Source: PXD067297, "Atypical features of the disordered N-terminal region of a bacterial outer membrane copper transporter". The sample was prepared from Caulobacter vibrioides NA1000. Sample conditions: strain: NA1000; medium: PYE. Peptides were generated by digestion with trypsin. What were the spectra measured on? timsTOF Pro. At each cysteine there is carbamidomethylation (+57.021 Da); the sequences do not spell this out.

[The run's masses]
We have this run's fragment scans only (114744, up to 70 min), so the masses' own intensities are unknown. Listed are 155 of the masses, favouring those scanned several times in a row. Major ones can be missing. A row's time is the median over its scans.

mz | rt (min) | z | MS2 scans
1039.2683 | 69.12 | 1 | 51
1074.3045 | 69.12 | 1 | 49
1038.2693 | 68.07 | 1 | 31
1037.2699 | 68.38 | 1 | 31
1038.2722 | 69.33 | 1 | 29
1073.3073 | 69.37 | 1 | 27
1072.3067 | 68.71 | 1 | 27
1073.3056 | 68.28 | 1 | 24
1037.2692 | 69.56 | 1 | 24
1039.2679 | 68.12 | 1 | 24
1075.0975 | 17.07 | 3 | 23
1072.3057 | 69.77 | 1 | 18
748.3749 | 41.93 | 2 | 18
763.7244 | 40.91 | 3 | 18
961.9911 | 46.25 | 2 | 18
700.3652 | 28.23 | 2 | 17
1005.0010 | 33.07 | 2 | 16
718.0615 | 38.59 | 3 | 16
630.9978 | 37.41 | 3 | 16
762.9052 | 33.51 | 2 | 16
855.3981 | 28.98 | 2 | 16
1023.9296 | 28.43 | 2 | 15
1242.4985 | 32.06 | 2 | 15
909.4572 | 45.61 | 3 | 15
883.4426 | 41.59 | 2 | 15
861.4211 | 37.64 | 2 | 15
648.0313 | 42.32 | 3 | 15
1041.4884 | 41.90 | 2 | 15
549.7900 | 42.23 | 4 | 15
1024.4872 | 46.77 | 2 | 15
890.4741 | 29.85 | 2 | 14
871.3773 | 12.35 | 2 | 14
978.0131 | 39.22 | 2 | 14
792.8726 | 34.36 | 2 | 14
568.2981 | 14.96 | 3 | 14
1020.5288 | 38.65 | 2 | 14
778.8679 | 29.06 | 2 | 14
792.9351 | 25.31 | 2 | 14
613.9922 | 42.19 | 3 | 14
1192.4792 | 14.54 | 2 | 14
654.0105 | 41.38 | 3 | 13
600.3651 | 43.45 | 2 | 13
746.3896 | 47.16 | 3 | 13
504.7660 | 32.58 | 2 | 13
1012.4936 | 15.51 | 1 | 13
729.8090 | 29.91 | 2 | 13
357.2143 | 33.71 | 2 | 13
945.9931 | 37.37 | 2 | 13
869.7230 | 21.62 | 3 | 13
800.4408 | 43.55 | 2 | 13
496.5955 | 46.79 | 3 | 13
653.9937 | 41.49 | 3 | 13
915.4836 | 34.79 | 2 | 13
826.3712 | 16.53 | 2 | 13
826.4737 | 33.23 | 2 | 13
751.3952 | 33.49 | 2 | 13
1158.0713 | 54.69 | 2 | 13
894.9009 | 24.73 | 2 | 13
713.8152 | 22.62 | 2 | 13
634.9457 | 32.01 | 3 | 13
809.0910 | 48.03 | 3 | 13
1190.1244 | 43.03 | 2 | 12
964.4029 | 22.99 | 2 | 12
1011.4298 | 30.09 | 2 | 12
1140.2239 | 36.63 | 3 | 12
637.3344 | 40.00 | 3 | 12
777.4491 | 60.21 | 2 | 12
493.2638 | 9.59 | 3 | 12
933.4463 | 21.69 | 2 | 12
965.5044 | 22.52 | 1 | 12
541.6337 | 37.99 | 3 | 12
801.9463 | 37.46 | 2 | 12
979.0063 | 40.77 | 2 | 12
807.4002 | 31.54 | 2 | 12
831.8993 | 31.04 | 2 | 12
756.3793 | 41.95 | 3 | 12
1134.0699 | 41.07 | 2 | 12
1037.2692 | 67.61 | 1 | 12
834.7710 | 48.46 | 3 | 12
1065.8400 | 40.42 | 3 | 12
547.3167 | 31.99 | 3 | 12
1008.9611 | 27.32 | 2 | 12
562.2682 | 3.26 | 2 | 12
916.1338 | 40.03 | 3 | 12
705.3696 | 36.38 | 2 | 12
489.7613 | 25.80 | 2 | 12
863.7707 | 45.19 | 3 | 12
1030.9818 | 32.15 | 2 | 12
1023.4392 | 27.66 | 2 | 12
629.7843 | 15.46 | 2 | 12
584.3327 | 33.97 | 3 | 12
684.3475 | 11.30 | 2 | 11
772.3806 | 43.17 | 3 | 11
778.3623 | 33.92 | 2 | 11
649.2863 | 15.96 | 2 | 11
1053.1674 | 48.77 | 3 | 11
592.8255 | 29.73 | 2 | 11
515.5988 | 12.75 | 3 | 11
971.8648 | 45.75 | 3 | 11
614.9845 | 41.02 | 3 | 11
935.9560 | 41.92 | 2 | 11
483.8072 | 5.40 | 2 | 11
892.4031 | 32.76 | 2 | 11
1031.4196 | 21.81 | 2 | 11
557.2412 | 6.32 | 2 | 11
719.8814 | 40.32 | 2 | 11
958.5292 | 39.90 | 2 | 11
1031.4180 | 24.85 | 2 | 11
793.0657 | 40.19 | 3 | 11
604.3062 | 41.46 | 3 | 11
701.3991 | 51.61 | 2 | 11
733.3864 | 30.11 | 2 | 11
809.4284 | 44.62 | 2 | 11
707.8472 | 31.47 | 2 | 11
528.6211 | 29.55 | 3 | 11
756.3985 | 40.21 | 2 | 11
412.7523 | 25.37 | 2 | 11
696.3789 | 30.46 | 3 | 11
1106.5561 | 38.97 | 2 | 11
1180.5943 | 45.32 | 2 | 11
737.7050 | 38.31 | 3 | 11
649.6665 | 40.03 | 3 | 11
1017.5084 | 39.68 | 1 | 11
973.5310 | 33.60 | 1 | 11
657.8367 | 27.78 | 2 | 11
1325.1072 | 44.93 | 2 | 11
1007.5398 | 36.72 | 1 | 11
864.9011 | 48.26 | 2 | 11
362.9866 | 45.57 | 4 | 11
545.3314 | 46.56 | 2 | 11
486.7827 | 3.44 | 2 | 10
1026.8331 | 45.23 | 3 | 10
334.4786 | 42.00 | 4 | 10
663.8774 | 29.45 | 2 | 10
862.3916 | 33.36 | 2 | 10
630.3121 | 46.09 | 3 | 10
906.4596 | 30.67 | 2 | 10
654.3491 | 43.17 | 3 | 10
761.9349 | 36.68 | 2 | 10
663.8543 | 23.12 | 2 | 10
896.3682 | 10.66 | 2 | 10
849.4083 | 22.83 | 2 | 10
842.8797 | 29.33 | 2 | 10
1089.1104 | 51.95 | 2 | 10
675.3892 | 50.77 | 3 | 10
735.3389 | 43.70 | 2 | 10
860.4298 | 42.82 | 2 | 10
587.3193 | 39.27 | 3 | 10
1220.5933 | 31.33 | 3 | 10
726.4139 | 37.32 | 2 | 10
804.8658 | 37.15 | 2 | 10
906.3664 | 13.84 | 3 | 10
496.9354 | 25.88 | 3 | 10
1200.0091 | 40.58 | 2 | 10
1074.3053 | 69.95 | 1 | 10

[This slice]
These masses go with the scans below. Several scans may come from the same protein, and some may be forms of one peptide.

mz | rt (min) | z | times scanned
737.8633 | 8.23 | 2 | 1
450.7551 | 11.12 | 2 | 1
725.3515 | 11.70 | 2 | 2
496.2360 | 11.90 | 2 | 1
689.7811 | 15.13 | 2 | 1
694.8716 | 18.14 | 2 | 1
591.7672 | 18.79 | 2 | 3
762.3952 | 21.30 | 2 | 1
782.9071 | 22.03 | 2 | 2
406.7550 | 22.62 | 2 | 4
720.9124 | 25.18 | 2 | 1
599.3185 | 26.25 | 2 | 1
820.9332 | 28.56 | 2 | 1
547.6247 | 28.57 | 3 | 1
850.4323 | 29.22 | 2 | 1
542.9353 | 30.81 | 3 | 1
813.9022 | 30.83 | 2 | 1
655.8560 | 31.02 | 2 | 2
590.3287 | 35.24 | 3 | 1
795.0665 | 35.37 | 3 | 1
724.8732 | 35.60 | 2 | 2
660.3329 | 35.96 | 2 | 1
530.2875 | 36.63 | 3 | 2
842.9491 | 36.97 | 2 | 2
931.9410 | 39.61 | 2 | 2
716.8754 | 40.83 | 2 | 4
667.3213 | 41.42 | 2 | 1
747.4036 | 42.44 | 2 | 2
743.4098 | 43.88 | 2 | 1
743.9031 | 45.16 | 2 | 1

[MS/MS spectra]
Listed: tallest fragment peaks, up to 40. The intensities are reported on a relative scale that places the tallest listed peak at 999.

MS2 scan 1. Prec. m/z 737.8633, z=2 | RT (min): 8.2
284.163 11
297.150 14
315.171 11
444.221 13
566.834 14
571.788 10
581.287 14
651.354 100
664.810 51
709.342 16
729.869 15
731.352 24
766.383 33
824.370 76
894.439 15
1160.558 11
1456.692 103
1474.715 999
Annotation: 651.354 is y6 | 766.383 is y7 +D | 894.439 is y8 +Q | 1160.558 is y10 +EH | 444.221 is b3 +WKE | 581.287 is b4 +H | 709.342 is b5 +Q | 824.370 is b6 +D | 664.810 is b11++ | 1474.715 is precursor
ID: WKEHQDPQAAHK 99%
From: RNA polymerase sigma factor RpoH (rpoH, B8H3C3)

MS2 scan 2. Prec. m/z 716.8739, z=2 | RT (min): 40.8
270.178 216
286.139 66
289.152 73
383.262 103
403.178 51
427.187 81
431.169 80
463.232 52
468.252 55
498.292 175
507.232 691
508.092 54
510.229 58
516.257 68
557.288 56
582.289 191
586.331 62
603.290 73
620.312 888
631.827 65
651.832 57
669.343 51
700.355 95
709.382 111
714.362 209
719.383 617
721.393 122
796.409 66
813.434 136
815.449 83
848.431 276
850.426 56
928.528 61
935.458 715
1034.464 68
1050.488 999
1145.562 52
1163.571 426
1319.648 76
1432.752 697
Annotation: 507.232 is y4 | 620.312 is y5 +I | 719.383 is y6 +V | 848.431 is y7 +E | 935.458 is y8 +S | 1050.488 is y9 +D | 1163.571 is y10 +L | 582.289 is y10++ | 631.827 is y11++ +V | 1319.648 is y12 +G | 270.178 is b3 +LGV | 383.262 is b4 +L | 498.292 is b5 +D | 714.362 is b7 +SE | 813.434 is b8 +V | 403.178 is y3-NH3 | 603.290 is y5-NH3 | 1145.562 is y10-H2O | 651.832 is y12-NH3++
ID: LGVLDSEVISMNR 99%
From: RNA polymerase sigma factor RpoH (rpoH, B8H3C3)

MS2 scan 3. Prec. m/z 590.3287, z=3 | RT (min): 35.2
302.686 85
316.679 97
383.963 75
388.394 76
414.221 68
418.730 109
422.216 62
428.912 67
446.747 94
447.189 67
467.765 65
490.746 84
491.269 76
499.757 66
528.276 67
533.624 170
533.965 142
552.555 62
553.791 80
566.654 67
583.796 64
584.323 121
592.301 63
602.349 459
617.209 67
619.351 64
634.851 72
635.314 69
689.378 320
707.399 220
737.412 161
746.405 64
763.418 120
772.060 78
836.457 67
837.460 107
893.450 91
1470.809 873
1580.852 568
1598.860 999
Annotation: 602.349 is y6 | 689.378 is y7 +S | 836.457 is y8 +F | 418.730 is y8++ | 707.399 is y13++ | 1470.809 is y14 +G | 1598.860 is y15 +Q | 533.624 is y15+++ | 566.654 is y16+++ +V | 584.323 is b11++ | 1580.852 is y15-H2O
ID: AVQGPRPLNFSGELVGK 90%
From: Uncharacterized protein (CCNA_00076, A0A0H3C5W4)

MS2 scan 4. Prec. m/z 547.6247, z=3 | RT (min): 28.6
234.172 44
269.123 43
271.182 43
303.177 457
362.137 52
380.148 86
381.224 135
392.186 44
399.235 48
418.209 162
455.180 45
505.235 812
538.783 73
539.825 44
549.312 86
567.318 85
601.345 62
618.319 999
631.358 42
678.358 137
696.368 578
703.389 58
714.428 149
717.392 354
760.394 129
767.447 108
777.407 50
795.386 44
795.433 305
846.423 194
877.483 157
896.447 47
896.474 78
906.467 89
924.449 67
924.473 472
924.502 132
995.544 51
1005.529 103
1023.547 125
Annotation: 303.177 is y2 +QR | 418.209 is y3 +D | 505.235 is y4 +S | 618.319 is y5 +I | 717.392 is y6 +V | 846.423 is y7 +E | 399.235 is b3 +ELR | 567.318 is b5 +PA | 696.368 is b6 +E | 795.433 is b7 +V | 924.473 is b8 +E | 1023.547 is b9 +V | 381.224 is b3-H2O | 549.312 is b5-H2O | 678.358 is b6-H2O | 906.467 is b8-H2O | 1005.529 is b9-H2O | 995.544 is a9
ID: ELRPAEVEVISDQR 99%
From: Dual-specificity RNA pseudouridine synthase RluF (CCNA_00898, A0A0H3C4W2)
Likely co-fragmented peptide: DTYLQINAR [z=2] - 380.148 is b3 | 601.345 is y5 | 714.428 is y6 | 877.483 is y7

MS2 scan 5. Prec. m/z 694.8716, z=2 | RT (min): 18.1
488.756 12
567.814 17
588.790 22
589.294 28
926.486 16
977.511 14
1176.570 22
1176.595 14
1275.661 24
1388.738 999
Annotation: 488.756 is y9++ | 1176.595 is y11 +AE | 588.790 is y11++ | 1275.661 is y12 +V | 926.486 is b8 | 1388.738 is precursor | 589.294 is y11++ M+1
ID: LVAEDRLETTGGK 90%
From: ATP-dependent helicase hrpB (CCNA_01243, A0A0H3C8Z1)

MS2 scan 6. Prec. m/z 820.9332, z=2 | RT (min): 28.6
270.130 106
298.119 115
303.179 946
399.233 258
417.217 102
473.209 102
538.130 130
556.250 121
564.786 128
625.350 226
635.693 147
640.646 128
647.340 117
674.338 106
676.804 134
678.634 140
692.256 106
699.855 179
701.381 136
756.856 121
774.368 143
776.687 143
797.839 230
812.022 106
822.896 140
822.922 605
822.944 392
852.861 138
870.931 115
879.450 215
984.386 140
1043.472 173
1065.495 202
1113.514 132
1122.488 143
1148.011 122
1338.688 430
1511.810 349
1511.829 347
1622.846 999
Annotation: 303.179 is y2 +QR | 1511.810 is y13 | 399.233 is b3 +ELR | 1338.688 is b12 | 564.786 is y10-NH3++
ID: ELRPAEVEVISDQR 60%
From: Dual-specificity RNA pseudouridine synthase RluF (CCNA_00898, A0A0H3C4W2), if the peptide is right

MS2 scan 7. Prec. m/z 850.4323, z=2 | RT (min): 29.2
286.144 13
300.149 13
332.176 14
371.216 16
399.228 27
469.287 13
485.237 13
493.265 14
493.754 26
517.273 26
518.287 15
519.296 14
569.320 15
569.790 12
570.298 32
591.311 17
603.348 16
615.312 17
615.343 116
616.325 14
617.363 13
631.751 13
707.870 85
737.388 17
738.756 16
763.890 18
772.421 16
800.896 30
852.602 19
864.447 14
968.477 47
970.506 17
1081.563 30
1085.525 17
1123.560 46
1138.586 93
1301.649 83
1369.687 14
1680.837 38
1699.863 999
Annotation: 518.287 is y6 | 615.343 is y7 +P | 968.477 is y10 +SEH | 1081.563 is y11 +L | 1138.586 is y12 +G | 569.790 is y12++ | 1301.649 is y13 +Y | 707.870 is y14++ +L | 800.896 is y16++ +GE | 286.144 is b3 +VGE | 399.228 is b4 +L | 1085.525 is b10 | 763.890 is y15-NH3++ | 1699.863 is precursor
ID: VGELYGLSEHPSVAGGK 99%
From: ATP-dependent helicase hrpB (CCNA_01243, A0A0H3C8Z1)

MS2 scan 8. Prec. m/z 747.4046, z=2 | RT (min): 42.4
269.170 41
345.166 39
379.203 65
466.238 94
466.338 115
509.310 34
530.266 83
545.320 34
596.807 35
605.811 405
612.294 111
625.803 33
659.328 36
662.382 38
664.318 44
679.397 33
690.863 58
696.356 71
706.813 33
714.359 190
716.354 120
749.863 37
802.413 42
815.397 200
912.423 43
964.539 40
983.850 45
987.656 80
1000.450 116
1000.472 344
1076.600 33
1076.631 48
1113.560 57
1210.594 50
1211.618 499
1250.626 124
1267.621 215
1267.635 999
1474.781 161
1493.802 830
Annotation: 379.203 is y3 +MTK | 466.238 is y4 +S | 714.359 is y6 +TF | 815.397 is y7 +T | 1000.472 is y9 +GQ | 1113.560 is y10 +I | 1210.594 is y11 +P | 605.811 is y11++ | 1267.635 is y12 +G | 690.863 is y13++ +L | 596.807 is y11-H2O++ | 1250.626 is y12-NH3 | 625.803 is y12-NH3++ | 662.382 is b7-NH3 | 1493.802 is precursor
ID: LLGPIGQTTFSMTK 99%
From: TonB-dependent receptor (CCNA_01189, A0A0H3C7B9)

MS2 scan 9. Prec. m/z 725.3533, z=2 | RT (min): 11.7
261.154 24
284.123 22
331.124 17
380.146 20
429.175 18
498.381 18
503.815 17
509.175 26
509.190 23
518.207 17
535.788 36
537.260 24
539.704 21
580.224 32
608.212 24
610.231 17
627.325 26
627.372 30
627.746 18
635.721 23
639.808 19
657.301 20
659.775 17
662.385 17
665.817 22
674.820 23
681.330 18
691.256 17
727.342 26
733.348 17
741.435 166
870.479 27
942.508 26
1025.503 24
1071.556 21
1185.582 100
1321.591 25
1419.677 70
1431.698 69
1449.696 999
Annotation: 261.154 is y2 +NK | 741.435 is y6 | 870.479 is y7 +E | 535.788 is y9++ +EA | 1185.582 is y10 +D | 674.820 is y11++ +Y | 380.146 is b3 +TYD | 509.190 is b4 +E | 580.224 is b5 +A | 665.817 is y11-H2O++ | 691.256 is b6-H2O | 1449.696 is precursor
ID: TYDEAEPQRVNK 99%
From: Dual-specificity RNA pseudouridine synthase RluF (CCNA_00898, A0A0H3C4W2)

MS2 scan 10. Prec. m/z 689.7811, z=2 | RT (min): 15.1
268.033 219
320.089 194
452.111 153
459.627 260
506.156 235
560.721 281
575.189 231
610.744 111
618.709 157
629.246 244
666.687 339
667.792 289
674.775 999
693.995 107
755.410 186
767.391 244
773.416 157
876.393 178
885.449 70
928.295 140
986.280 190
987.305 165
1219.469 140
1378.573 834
Annotation: none
ID: none found

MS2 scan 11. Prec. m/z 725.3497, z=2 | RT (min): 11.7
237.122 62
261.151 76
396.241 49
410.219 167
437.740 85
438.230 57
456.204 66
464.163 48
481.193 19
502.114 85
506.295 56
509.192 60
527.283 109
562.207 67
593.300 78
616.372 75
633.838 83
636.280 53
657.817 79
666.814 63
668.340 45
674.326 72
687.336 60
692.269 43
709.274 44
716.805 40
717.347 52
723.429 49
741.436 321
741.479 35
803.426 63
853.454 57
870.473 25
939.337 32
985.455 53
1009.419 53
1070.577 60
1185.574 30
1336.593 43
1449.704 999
Same precursor as scan 9 and at about the same time. Recurring here: that scan's b4, y2, y6, y7 and y10.
Annotation: 261.151 is y2 +NK | 741.436 is y6 | 870.473 is y7 +E | 1070.577 is y9 +EA | 1185.574 is y10 +D | 593.300 is y10++ | 509.192 is b4 | 709.274 is b6 +AE | 853.454 is y7-NH3 | 562.207 is b5-H2O | 237.122 is a2 | 481.193 is a4 | 1449.704 is precursor
ID: TYDEAEPQRVNK 99%
From: Dual-specificity RNA pseudouridine synthase RluF (CCNA_00898, A0A0H3C4W2)

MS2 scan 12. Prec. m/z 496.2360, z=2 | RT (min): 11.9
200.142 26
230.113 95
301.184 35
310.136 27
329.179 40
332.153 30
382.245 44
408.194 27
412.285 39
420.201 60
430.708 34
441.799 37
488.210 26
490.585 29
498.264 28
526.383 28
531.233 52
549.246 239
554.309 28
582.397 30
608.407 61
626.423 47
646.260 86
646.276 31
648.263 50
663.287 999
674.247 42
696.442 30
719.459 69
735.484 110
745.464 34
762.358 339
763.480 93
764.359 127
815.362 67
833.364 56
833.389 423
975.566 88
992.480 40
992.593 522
Annotation: 420.201 is y3 +NMR | 549.246 is y4 +E | 663.287 is y5 +N | 332.153 is y5++ | 762.358 is y6 +V | 833.389 is y7 +A | 230.113 is b3 +SAA | 329.179 is b4 +V | 531.233 is y4-H2O | 646.260 is y5-NH3 | 408.194 is y7-H2O++ | 301.184 is a4
ID: SAAVNENMR 99%
From: TonB-dependent receptor (CCNA_01189, A0A0H3C7B9)

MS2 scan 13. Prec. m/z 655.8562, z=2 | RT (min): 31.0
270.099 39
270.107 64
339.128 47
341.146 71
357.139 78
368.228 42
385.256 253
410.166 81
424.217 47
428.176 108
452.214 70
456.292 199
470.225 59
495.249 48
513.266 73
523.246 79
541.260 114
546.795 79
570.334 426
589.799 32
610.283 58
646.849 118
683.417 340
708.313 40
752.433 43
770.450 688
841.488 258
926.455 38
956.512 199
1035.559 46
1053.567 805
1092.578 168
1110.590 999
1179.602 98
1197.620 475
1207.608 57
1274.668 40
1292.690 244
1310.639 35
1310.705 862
Annotation: 385.256 is y3 +PLR | 456.292 is y4 +A | 570.334 is y5 +N | 683.417 is y6 +L | 770.450 is y7 +S | 841.488 is y8 +A | 956.512 is y9 +D | 1053.567 is y10 +P | 1110.590 is y11 +G | 1197.620 is y12 +S | 470.225 is b5 | 541.260 is b6 +A | 926.455 is b10 | 368.228 is y3-NH3 | 752.433 is y7-H2O | 1035.559 is y10-H2O | 1092.578 is y11-H2O | 546.795 is y11-H2O++ | 1179.602 is y12-H2O | 452.214 is b5-H2O | 523.246 is b6-H2O | 610.283 is b7-H2O | 513.266 is a6 | 646.849 is precursor-H2O++ | 1310.705 is precursor | 270.107 is internal GPD | 341.146 is internal GPDA | 357.139 is internal SGPD
ID: LSGPDASLNAPLR 99%
From: RNA polymerase sigma factor RpoH (rpoH, B8H3C3)

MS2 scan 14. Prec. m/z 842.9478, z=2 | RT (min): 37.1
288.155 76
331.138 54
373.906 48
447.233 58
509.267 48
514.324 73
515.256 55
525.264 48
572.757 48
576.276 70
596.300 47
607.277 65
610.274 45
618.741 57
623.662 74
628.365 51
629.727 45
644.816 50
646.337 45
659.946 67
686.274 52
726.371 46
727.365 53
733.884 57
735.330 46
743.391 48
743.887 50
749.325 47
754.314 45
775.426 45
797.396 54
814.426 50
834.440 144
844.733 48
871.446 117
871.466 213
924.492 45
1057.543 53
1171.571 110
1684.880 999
Annotation: 447.233 is y4 | 576.276 is y5 +E | 871.466 is y8 +PVV | 1057.543 is y10 +DA | 1171.571 is y11 +N | 288.155 is b3 +ISS | 514.324 is b5 +LL | 628.365 is b6 +N | 743.391 is b7 +D | 814.426 is b8 +A | 924.492 is y9-H2O | 733.884 is y14-H2O++ | 726.371 is b7-NH3 | 797.396 is b8-NH3 | 834.440 is precursor-NH3++ | 1684.880 is precursor
ID: ISSLLNDAPVVESQGR 90%
From: ATP-dependent helicase hrpB (CCNA_01243, A0A0H3C8Z1)

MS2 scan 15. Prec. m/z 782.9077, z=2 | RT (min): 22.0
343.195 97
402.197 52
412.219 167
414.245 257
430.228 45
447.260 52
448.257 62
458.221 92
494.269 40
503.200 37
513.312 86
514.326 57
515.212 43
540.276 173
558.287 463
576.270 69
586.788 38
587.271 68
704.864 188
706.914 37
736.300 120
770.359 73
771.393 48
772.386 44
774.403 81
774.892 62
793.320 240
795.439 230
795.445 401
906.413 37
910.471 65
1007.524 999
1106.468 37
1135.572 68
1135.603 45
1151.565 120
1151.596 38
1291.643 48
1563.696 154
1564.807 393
Annotation: 414.245 is y4 | 513.312 is y5 +V | 795.445 is y8 +PGQ | 910.471 is y9 +D | 1007.524 is y10 +P | 1135.572 is y11 +Q | 704.864 is y14++ +VSS | 343.195 is b4 | 430.228 is b5 +S | 558.287 is b6 +Q | 770.359 is b8 +PD | 1151.565 is b12 | 1291.643 is y13-H2O | 412.219 is b5-H2O | 540.276 is b6-H2O | 1564.807 is precursor | 402.197 is internal VSSQ
ID: GVVSSQPDPGQVPAAR 99%
From: Dual-specificity RNA pseudouridine synthase RluF (CCNA_00898, A0A0H3C4W2)
Likely co-fragmented peptide: TAEGVEALGCSGGAER [z=2] - 458.221 is b5 | 576.270 is y6 | 736.300 is y7 | 793.320 is y8 | 906.413 is y9

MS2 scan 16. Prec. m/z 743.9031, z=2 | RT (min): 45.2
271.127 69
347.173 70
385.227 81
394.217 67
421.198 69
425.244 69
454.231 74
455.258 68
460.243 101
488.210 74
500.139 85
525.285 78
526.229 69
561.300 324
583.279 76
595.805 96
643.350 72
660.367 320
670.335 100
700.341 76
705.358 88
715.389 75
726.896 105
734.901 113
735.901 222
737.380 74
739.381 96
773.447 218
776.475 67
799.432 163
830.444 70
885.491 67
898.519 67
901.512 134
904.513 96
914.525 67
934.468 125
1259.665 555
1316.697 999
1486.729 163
Annotation: 347.173 is y3 +N[Deamidated]GR | 460.243 is y4 +L | 561.300 is y5 +T | 660.367 is y6 +V | 773.447 is y7 +I | 901.512 is y8 +Q | 1259.665 is y11 +PNF | 1316.697 is y12 +G | 715.389 is y13++ +L | 643.350 is y6-NH3 | 734.901 is precursor-H2O++
ID: GLGPNFQIVTLN[Deamidated]GR 90%
From: TonB-dependent receptor (CCNA_01189, A0A0H3C7B9)

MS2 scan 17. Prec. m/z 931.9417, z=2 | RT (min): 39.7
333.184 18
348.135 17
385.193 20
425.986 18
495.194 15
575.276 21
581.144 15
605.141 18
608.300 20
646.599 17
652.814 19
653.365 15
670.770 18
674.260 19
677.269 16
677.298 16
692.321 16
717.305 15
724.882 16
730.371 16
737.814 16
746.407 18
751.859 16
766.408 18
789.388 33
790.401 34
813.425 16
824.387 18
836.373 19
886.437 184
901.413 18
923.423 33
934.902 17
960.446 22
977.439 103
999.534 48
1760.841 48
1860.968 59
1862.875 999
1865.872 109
Annotation: 789.388 is y7 | 886.437 is y8 +P | 999.534 is y9 +L | 575.276 is b6 | 977.439 is b9 +CEL | 824.387 is y15-NH3++ | 385.193 is b4-H2O | 717.305 is b7-H2O | 923.423 is precursor-NH3++ | 1862.875 is precursor
ID: TPGFTACELPPPEFGSR 90%
From: Uncharacterized protein (CCNA_00076, A0A0H3C5W4)

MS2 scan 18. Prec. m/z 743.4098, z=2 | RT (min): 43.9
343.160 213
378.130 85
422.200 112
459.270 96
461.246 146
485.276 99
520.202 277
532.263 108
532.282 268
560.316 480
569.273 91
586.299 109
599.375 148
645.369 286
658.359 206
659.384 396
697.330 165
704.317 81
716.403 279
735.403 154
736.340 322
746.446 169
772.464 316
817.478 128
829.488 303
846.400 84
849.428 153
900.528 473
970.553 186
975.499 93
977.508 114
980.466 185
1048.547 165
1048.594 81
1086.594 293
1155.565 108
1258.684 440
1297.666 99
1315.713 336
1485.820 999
Compared with scan 16, the neutral mass is about 0.99 Da lighter. Shifted by that mass: scan 16's y5 to 560.316, y6 to 659.384, y7 to 772.464, y8 to 900.528, y11 to 1258.684.
Annotation: 459.270 is y4 | 560.316 is y5 +T | 659.384 is y6 +V | 772.464 is y7 +I | 900.528 is y8 +Q | 1258.684 is y11 +PNF | 1315.713 is y12 +G | 658.359 is y12++ | 586.299 is b6 | 422.200 is b5-NH3 | 569.273 is b6-NH3 | 697.330 is b7-NH3 | 1485.820 is precursor
ID: GLGPNFQIVTLNGR 99%
From: TonB-dependent receptor (CCNA_01189, A0A0H3C7B9)

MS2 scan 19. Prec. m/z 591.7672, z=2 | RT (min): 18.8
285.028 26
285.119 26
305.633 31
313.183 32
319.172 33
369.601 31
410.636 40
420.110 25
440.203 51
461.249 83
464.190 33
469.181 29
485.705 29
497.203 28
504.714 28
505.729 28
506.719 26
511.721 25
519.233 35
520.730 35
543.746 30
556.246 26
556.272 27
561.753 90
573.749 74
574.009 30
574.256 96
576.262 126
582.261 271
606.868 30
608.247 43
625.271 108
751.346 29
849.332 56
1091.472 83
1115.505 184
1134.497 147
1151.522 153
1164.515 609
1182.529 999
Annotation: none
ID: none found

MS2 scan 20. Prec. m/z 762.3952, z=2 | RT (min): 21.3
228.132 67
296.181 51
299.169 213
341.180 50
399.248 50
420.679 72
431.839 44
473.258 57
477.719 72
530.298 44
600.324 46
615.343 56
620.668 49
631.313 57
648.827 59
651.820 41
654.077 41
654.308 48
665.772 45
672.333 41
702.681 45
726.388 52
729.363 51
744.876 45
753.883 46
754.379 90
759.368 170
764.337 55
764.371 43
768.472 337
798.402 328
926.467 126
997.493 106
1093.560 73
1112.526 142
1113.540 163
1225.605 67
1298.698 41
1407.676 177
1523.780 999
Annotation: 798.402 is y8 | 926.467 is y9 +Q | 997.493 is y10 +A | 1112.526 is y11 +D | 1225.605 is y12 +L | 648.827 is y13++ +A | 228.132 is b2 +VQ | 299.169 is b3 +A | 1407.676 is y14-NH3 | 651.820 is b13-H2O++ | 753.883 is precursor-NH3++ | 1113.540 is y11 M+1
ID: VQALDAQGDLTAHGK 90%
From: ATP-dependent helicase hrpB (CCNA_01243, A0A0H3C8Z1)

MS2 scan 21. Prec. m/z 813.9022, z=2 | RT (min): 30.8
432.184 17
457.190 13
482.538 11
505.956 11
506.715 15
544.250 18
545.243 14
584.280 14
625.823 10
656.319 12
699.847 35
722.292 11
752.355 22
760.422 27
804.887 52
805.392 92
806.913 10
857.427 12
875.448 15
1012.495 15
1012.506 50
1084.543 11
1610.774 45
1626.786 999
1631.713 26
Annotation: 760.422 is y7 | 875.448 is y8 +D | 1012.495 is y9 +H | 656.319 is y12++ +DLA | 699.847 is y13++ +S | 752.355 is b7 | 857.427 is y8-H2O | 804.887 is precursor-H2O++ | 805.392 is precursor-NH3++ | 1626.786 is precursor
ID: EVSDLAHDNLMVAGR 90%
From: TonB-dependent receptor (CCNA_01189, A0A0H3C7B9)

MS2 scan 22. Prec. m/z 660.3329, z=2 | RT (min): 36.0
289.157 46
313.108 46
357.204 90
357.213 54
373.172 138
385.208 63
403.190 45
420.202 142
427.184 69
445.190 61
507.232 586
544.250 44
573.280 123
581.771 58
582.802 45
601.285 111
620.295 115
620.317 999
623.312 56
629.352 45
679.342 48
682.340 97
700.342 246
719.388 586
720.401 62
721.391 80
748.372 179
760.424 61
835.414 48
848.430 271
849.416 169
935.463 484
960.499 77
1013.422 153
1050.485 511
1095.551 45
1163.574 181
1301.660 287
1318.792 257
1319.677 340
Against scan 2, this peptide measures about 113.08 Da lighter. Shared peaks include scan 2's y4, y5, y6, y7, y8, y9 and y10. Shifted by that mass: that scan's b5 to 385.208 (b4 here), b7 to 601.285 (b6 here), b8 to 700.342 (b7 here).
Annotation: 289.157 is y2 +NR | 420.202 is y3 +M | 507.232 is y4 +S | 620.317 is y5 +I | 719.388 is y6 +V | 848.430 is y7 +E | 935.463 is y8 +S | 1050.485 is y9 +D | 1163.574 is y10 +L | 385.208 is b4 | 601.285 is b6 +SE | 700.342 is b7 +V | 573.280 is y10-H2O++ | 623.312 is y11-NH3++ | 682.340 is b7-H2O | 357.213 is a4 | 445.190 is internal LDSE
ID: GVLDSEVISMNR 99%
From: RNA polymerase sigma factor RpoH (rpoH, B8H3C3)

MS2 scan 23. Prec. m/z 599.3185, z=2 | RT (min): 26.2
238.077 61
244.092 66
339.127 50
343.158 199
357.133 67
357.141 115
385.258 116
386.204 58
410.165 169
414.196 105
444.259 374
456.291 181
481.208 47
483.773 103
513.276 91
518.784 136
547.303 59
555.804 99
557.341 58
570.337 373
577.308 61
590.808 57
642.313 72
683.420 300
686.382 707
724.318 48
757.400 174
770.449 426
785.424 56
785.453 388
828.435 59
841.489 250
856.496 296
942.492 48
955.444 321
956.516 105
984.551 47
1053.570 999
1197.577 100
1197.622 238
Relative to scan 13, this peptide measures about 113.08 Da lighter. Shared peaks include scan 13's y3, y4, y5, y6, y7, y8, y9 and y10. Shifted by that mass: scan 13's b5 to 357.141 (b4 here).
Annotation: 385.258 is y3 +PLR | 456.291 is y4 +A | 570.337 is y5 +N | 683.420 is y6 +L | 770.449 is y7 +S | 841.489 is y8 +A | 956.516 is y9 +D | 1053.570 is y10 +P | 555.804 is y11++ +G | 357.141 is b4 | 339.127 is b4-H2O | 410.165 is b5-H2O | 590.808 is precursor-NH3++ | 1197.622 is precursor | 386.204 is internal ASLN
ID: SGPDASLNAPLR 90%
From: RNA polymerase sigma factor RpoH (rpoH, B8H3C3)

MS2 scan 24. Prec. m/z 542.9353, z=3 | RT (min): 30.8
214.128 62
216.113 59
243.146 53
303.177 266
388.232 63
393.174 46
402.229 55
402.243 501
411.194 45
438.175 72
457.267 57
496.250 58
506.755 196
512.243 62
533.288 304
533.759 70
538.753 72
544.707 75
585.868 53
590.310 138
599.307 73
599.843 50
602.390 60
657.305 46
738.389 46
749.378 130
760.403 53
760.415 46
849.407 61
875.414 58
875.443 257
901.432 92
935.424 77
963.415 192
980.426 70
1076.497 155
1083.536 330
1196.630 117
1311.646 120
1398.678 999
Annotation: 303.177 is y3 +AGR | 402.243 is y4 +V | 533.288 is y5 +M | 760.415 is y7 +NL | 875.443 is y8 +D | 506.755 is y9++ +H | 1083.536 is y10 +A | 1196.630 is y11 +L | 1311.646 is y12 +D | 1398.678 is y13 +S | 749.378 is y14++ +V | 214.128 is y2-H2O | 533.759 is y10-NH3++ | 963.415 is b9-H2O | 1076.497 is b10-H2O | 538.753 is b10-H2O++ | 438.175 is internal AHDN
ID: EVSDLAHDNLMVAGR 99%
From: TonB-dependent receptor (CCNA_01189, A0A0H3C7B9)

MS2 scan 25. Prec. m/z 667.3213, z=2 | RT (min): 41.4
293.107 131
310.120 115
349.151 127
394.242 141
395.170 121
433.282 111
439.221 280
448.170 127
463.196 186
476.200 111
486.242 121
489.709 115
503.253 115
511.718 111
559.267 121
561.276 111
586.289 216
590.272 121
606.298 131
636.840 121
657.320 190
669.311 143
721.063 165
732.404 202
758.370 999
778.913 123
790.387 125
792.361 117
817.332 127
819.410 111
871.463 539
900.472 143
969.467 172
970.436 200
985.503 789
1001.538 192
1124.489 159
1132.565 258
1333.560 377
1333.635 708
Annotation: 439.221 is y3 +YEK | 586.289 is y4 +F | 657.320 is y5 +A | 758.370 is y6 +T | 871.463 is y7 +L | 985.503 is y8 +N | 1132.565 is y9 +F | 349.151 is b3 +NSF | 463.196 is b4 +N
ID: NSFNLTAFYEK 99%
From: TonB-dependent receptor (CCNA_01189, A0A0H3C7B9)

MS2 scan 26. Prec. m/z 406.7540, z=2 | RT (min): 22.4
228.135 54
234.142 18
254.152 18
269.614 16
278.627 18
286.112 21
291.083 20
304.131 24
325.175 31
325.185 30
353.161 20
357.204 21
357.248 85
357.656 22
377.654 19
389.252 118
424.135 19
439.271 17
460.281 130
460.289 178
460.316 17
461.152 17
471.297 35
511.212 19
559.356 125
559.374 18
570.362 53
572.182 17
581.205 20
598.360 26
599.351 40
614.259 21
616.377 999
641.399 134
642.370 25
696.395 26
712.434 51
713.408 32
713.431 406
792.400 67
Annotation: 389.252 is y3 +ITR | 460.289 is y4 +A | 559.356 is y5 +V | 616.377 is y6 +G | 713.431 is y7 +P | 254.152 is b3 +VPG | 598.360 is y6-H2O | 599.351 is y6-NH3 | 228.135 is internal GVA | 325.185 is internal PGVA
ID: VPGVAITR 99%
From: TonB-dependent receptor (CCNA_01189, A0A0H3C7B9)

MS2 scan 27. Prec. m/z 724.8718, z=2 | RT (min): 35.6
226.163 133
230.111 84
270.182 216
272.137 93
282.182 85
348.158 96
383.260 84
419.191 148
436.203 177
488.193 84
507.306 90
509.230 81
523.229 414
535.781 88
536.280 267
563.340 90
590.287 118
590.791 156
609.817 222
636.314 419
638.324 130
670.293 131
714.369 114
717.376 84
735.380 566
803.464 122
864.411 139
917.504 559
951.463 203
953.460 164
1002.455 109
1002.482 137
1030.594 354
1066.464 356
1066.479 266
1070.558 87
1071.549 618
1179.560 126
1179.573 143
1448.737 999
Relative to scan 2, this peptide measures about 16.00 Da heavier. Shared peaks include that scan's b3, b4 and b7. Shifted by that mass: scan 2's y4 to 523.229, y5 to 636.314, y6 to 735.380, y7 to 864.411, y8 to 951.463.
Annotation: 436.203 is y3 +M[Oxidation]NR | 523.229 is y4 +S | 636.314 is y5 +I | 735.380 is y6 +V | 864.411 is y7 +E | 951.463 is y8 +S | 1066.479 is y9 +D | 1179.573 is y10 +L | 590.287 is y10++ | 270.182 is b3 +LGV | 383.260 is b4 +L | 714.369 is b7 +DSE | 272.137 is y2-NH3 | 717.376 is y6-H2O | 1002.482 is y9-CH4SO | 1448.737 is precursor | 348.158 is internal ISM[Oxidation] | 590.791 is y10++ M+1
ID: LGVLDSEVISM[Oxidation]NR 99%
From: RNA polymerase sigma factor RpoH (rpoH, B8H3C3)

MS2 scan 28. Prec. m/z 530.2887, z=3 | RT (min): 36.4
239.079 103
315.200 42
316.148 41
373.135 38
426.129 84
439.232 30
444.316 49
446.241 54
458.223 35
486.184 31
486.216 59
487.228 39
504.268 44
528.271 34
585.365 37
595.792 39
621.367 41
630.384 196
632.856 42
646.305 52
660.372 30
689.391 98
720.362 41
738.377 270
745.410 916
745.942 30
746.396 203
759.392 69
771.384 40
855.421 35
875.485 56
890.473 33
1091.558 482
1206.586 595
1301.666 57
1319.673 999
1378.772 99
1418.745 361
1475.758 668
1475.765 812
Against scan 2, the neutral mass is about 156.11 Da heavier. Shifted by that mass: that scan's y6 to 875.485 (y7 here), y8 to 1091.558 (y9 here), y9 to 1206.586 (y10 here), y10 to 1319.673 (y11 here), y12 to 1475.765 (y13 here).
Annotation: 875.485 is y7 | 1091.558 is y9 +SE | 1206.586 is y10 +D | 1319.673 is y11 +L | 1418.745 is y12 +V | 1475.765 is y13 +G | 738.377 is y13++ | 646.305 is y5-NH3 | 759.392 is y6-NH3 | 1301.666 is y11-H2O | 316.148 is internal LDS
ID: LGVLDSEVISMNRR 90%
From: RNA polymerase sigma factor RpoH (rpoH, B8H3C3)

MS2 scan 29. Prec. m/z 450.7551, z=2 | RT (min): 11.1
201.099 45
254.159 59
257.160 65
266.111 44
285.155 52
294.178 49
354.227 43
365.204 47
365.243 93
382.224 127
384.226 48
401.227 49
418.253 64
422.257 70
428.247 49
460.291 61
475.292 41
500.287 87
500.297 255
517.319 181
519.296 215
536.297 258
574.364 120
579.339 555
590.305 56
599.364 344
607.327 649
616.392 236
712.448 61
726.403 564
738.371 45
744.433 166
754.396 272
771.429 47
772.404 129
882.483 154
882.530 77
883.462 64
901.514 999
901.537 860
Annotation: 294.178 is y2 +FK | 519.296 is y5 +PGA | 254.159 is b2 +RP | 382.224 is b3 +Q | 536.297 is b5 +PG | 607.327 is b6 +A | 754.396 is b7 +F | 590.305 is b6-NH3 | 354.227 is a3 | 726.403 is a7
ID: RPQPGAFK 98%
From: Uncharacterized protein (CCNA_00076, A0A0H3C5W4)

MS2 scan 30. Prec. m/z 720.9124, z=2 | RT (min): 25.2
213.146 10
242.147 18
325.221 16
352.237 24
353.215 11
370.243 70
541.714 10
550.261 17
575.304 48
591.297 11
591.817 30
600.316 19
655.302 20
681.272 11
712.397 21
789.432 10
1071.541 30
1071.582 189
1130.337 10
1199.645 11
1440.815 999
Annotation: 575.304 is y5 | 789.432 is y7 +TL | 1071.582 is y10 +PGQ | 1199.645 is y11 +Q | 600.316 is y11++ | 370.243 is b3 +KIQ | 591.817 is y11-NH3++ | 352.237 is b3-H2O | 353.215 is b3-NH3 | 712.397 is precursor-NH3++
ID: KIQPGQTLTLADR 90%
From: Dual-specificity RNA pseudouridine synthase RluF (CCNA_00898, A0A0H3C4W2)

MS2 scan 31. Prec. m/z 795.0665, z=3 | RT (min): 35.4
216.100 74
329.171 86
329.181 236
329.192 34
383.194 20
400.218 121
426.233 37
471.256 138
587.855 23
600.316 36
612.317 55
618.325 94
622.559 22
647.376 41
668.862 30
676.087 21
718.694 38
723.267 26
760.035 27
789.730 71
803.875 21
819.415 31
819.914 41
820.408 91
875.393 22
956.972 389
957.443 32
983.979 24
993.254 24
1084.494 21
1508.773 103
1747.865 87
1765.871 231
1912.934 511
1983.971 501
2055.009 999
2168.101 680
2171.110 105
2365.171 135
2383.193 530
Annotation: 647.376 is y6 | 612.317 is y11++ | 668.862 is y12++ +L | 1508.773 is y14 +GD | 819.415 is y15++ +E | 1765.871 is y16 +Q | 1912.934 is y17 +F | 956.972 is y17++ | 1983.971 is y18 +A | 2055.009 is y19 +A | 2168.101 is y20 +I | 216.100 is b2 +SQ | 329.181 is b3 +I | 400.218 is b4 +A | 471.256 is b5 +A | 618.325 is b6 +F | 1747.865 is y16-H2O | 983.979 is y18-NH3++ | 383.194 is b4-NH3 | 600.316 is b6-H2O | 2383.193 is precursor | 819.914 is y15++ M+1
ID: SQIAAFQEGDLHPDQVSQIATK 90%
From: RNA polymerase sigma factor RpoH (rpoH, B8H3C3)

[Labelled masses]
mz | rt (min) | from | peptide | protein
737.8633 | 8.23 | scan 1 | WKEHQDPQAAHK | rpoH
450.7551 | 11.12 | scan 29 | RPQPGAFK | Uncharacterized protein (A0A0H3C5W4)
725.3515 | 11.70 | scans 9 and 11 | TYDEAEPQRVNK | Dual-specificity RNA pseudouridine synthase RluF (A0A0H3C4W2)
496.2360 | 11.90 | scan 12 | SAAVNENMR | TonB-dependent receptor (A0A0H3C7B9)
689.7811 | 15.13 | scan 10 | unlabelled | -
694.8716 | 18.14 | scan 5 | LVAEDRLETTGGK | ATP-dependent helicase hrpB (A0A0H3C8Z1)
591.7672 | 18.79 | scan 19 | unlabelled | -
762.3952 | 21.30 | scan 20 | VQALDAQGDLTAHGK | ATP-dependent helicase hrpB (A0A0H3C8Z1)
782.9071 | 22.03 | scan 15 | GVVSSQPDPGQVPAAR | Dual-specificity RNA pseudouridine synthase RluF (A0A0H3C4W2)
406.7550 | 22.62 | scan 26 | VPGVAITR | TonB-dependent receptor (A0A0H3C7B9)
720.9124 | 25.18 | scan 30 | KIQPGQTLTLADR | Dual-specificity RNA pseudouridine synthase RluF (A0A0H3C4W2)
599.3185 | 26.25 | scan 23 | SGPDASLNAPLR | rpoH
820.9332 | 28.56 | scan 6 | ELRPAEVEVISDQR (uncertain) | Dual-specificity RNA pseudouridine synthase RluF (A0A0H3C4W2), if the peptide is right
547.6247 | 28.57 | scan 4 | ELRPAEVEVISDQR | Dual-specificity RNA pseudouridine synthase RluF (A0A0H3C4W2)
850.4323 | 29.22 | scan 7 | VGELYGLSEHPSVAGGK | ATP-dependent helicase hrpB (A0A0H3C8Z1)
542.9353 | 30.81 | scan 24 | EVSDLAHDNLMVAGR | TonB-dependent receptor (A0A0H3C7B9)
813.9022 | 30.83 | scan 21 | EVSDLAHDNLMVAGR | TonB-dependent receptor (A0A0H3C7B9)
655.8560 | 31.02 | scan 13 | LSGPDASLNAPLR | rpoH
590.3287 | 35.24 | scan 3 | AVQGPRPLNFSGELVGK | Uncharacterized protein (A0A0H3C5W4)
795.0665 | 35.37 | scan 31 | SQIAAFQEGDLHPDQVSQIATK | rpoH
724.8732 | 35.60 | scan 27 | LGVLDSEVISM[Oxidation]NR | rpoH
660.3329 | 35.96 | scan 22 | GVLDSEVISMNR | rpoH
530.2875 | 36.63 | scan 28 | LGVLDSEVISMNRR | rpoH
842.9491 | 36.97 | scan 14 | ISSLLNDAPVVESQGR | ATP-dependent helicase hrpB (A0A0H3C8Z1)
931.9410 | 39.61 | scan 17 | TPGFTACELPPPEFGSR | Uncharacterized protein (A0A0H3C5W4)
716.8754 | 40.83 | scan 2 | LGVLDSEVISMNR | rpoH
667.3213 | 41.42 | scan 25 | NSFNLTAFYEK | TonB-dependent receptor (A0A0H3C7B9)
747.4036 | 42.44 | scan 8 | LLGPIGQTTFSMTK | TonB-dependent receptor (A0A0H3C7B9)
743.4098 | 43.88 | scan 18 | GLGPNFQIVTLNGR | TonB-dependent receptor (A0A0H3C7B9)
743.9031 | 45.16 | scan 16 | GLGPNFQIVTLN[Deamidated]GR | TonB-dependent receptor (A0A0H3C7B9)

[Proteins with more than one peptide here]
- Scans 1, 2, 13, 22, 23, 27, 28 and 31: 7 peptides of RNA polymerase sigma factor RpoH (rpoH, B8H3C3). These scans cover residues 40-51 and 143-191 of its 295 residues.
- Scans 3, 17 and 29: 3 peptides of Uncharacterized protein (CCNA_00076, A0A0H3C5W4). These scans cover residues 32-56 and 84-100 of its 127 residues.
- Scans 4, 9, 11, 15 and 30: 4 peptides of Dual-specificity RNA pseudouridine synthase RluF (CCNA_00898, A0A0H3C4W2). These scans cover residues 6-17, 52-64, 82-97 and 183-196 of its 255 residues. Scan 6 may belong here too.
- Scans 5, 7, 14 and 20: 4 peptides of ATP-dependent helicase hrpB (CCNA_01243, A0A0H3C8Z1). These scans cover residues 173-188, 406-420, 583-595 and 744-760 of its 823 residues.
- Scans 8, 12, 16, 18, 21, 24, 25 and 26: 6 peptides of TonB-dependent receptor (CCNA_01189, A0A0H3C7B9). These scans cover residues 185-192, 204-226, 443-457, 489-502 and 868-878 of its 966 residues.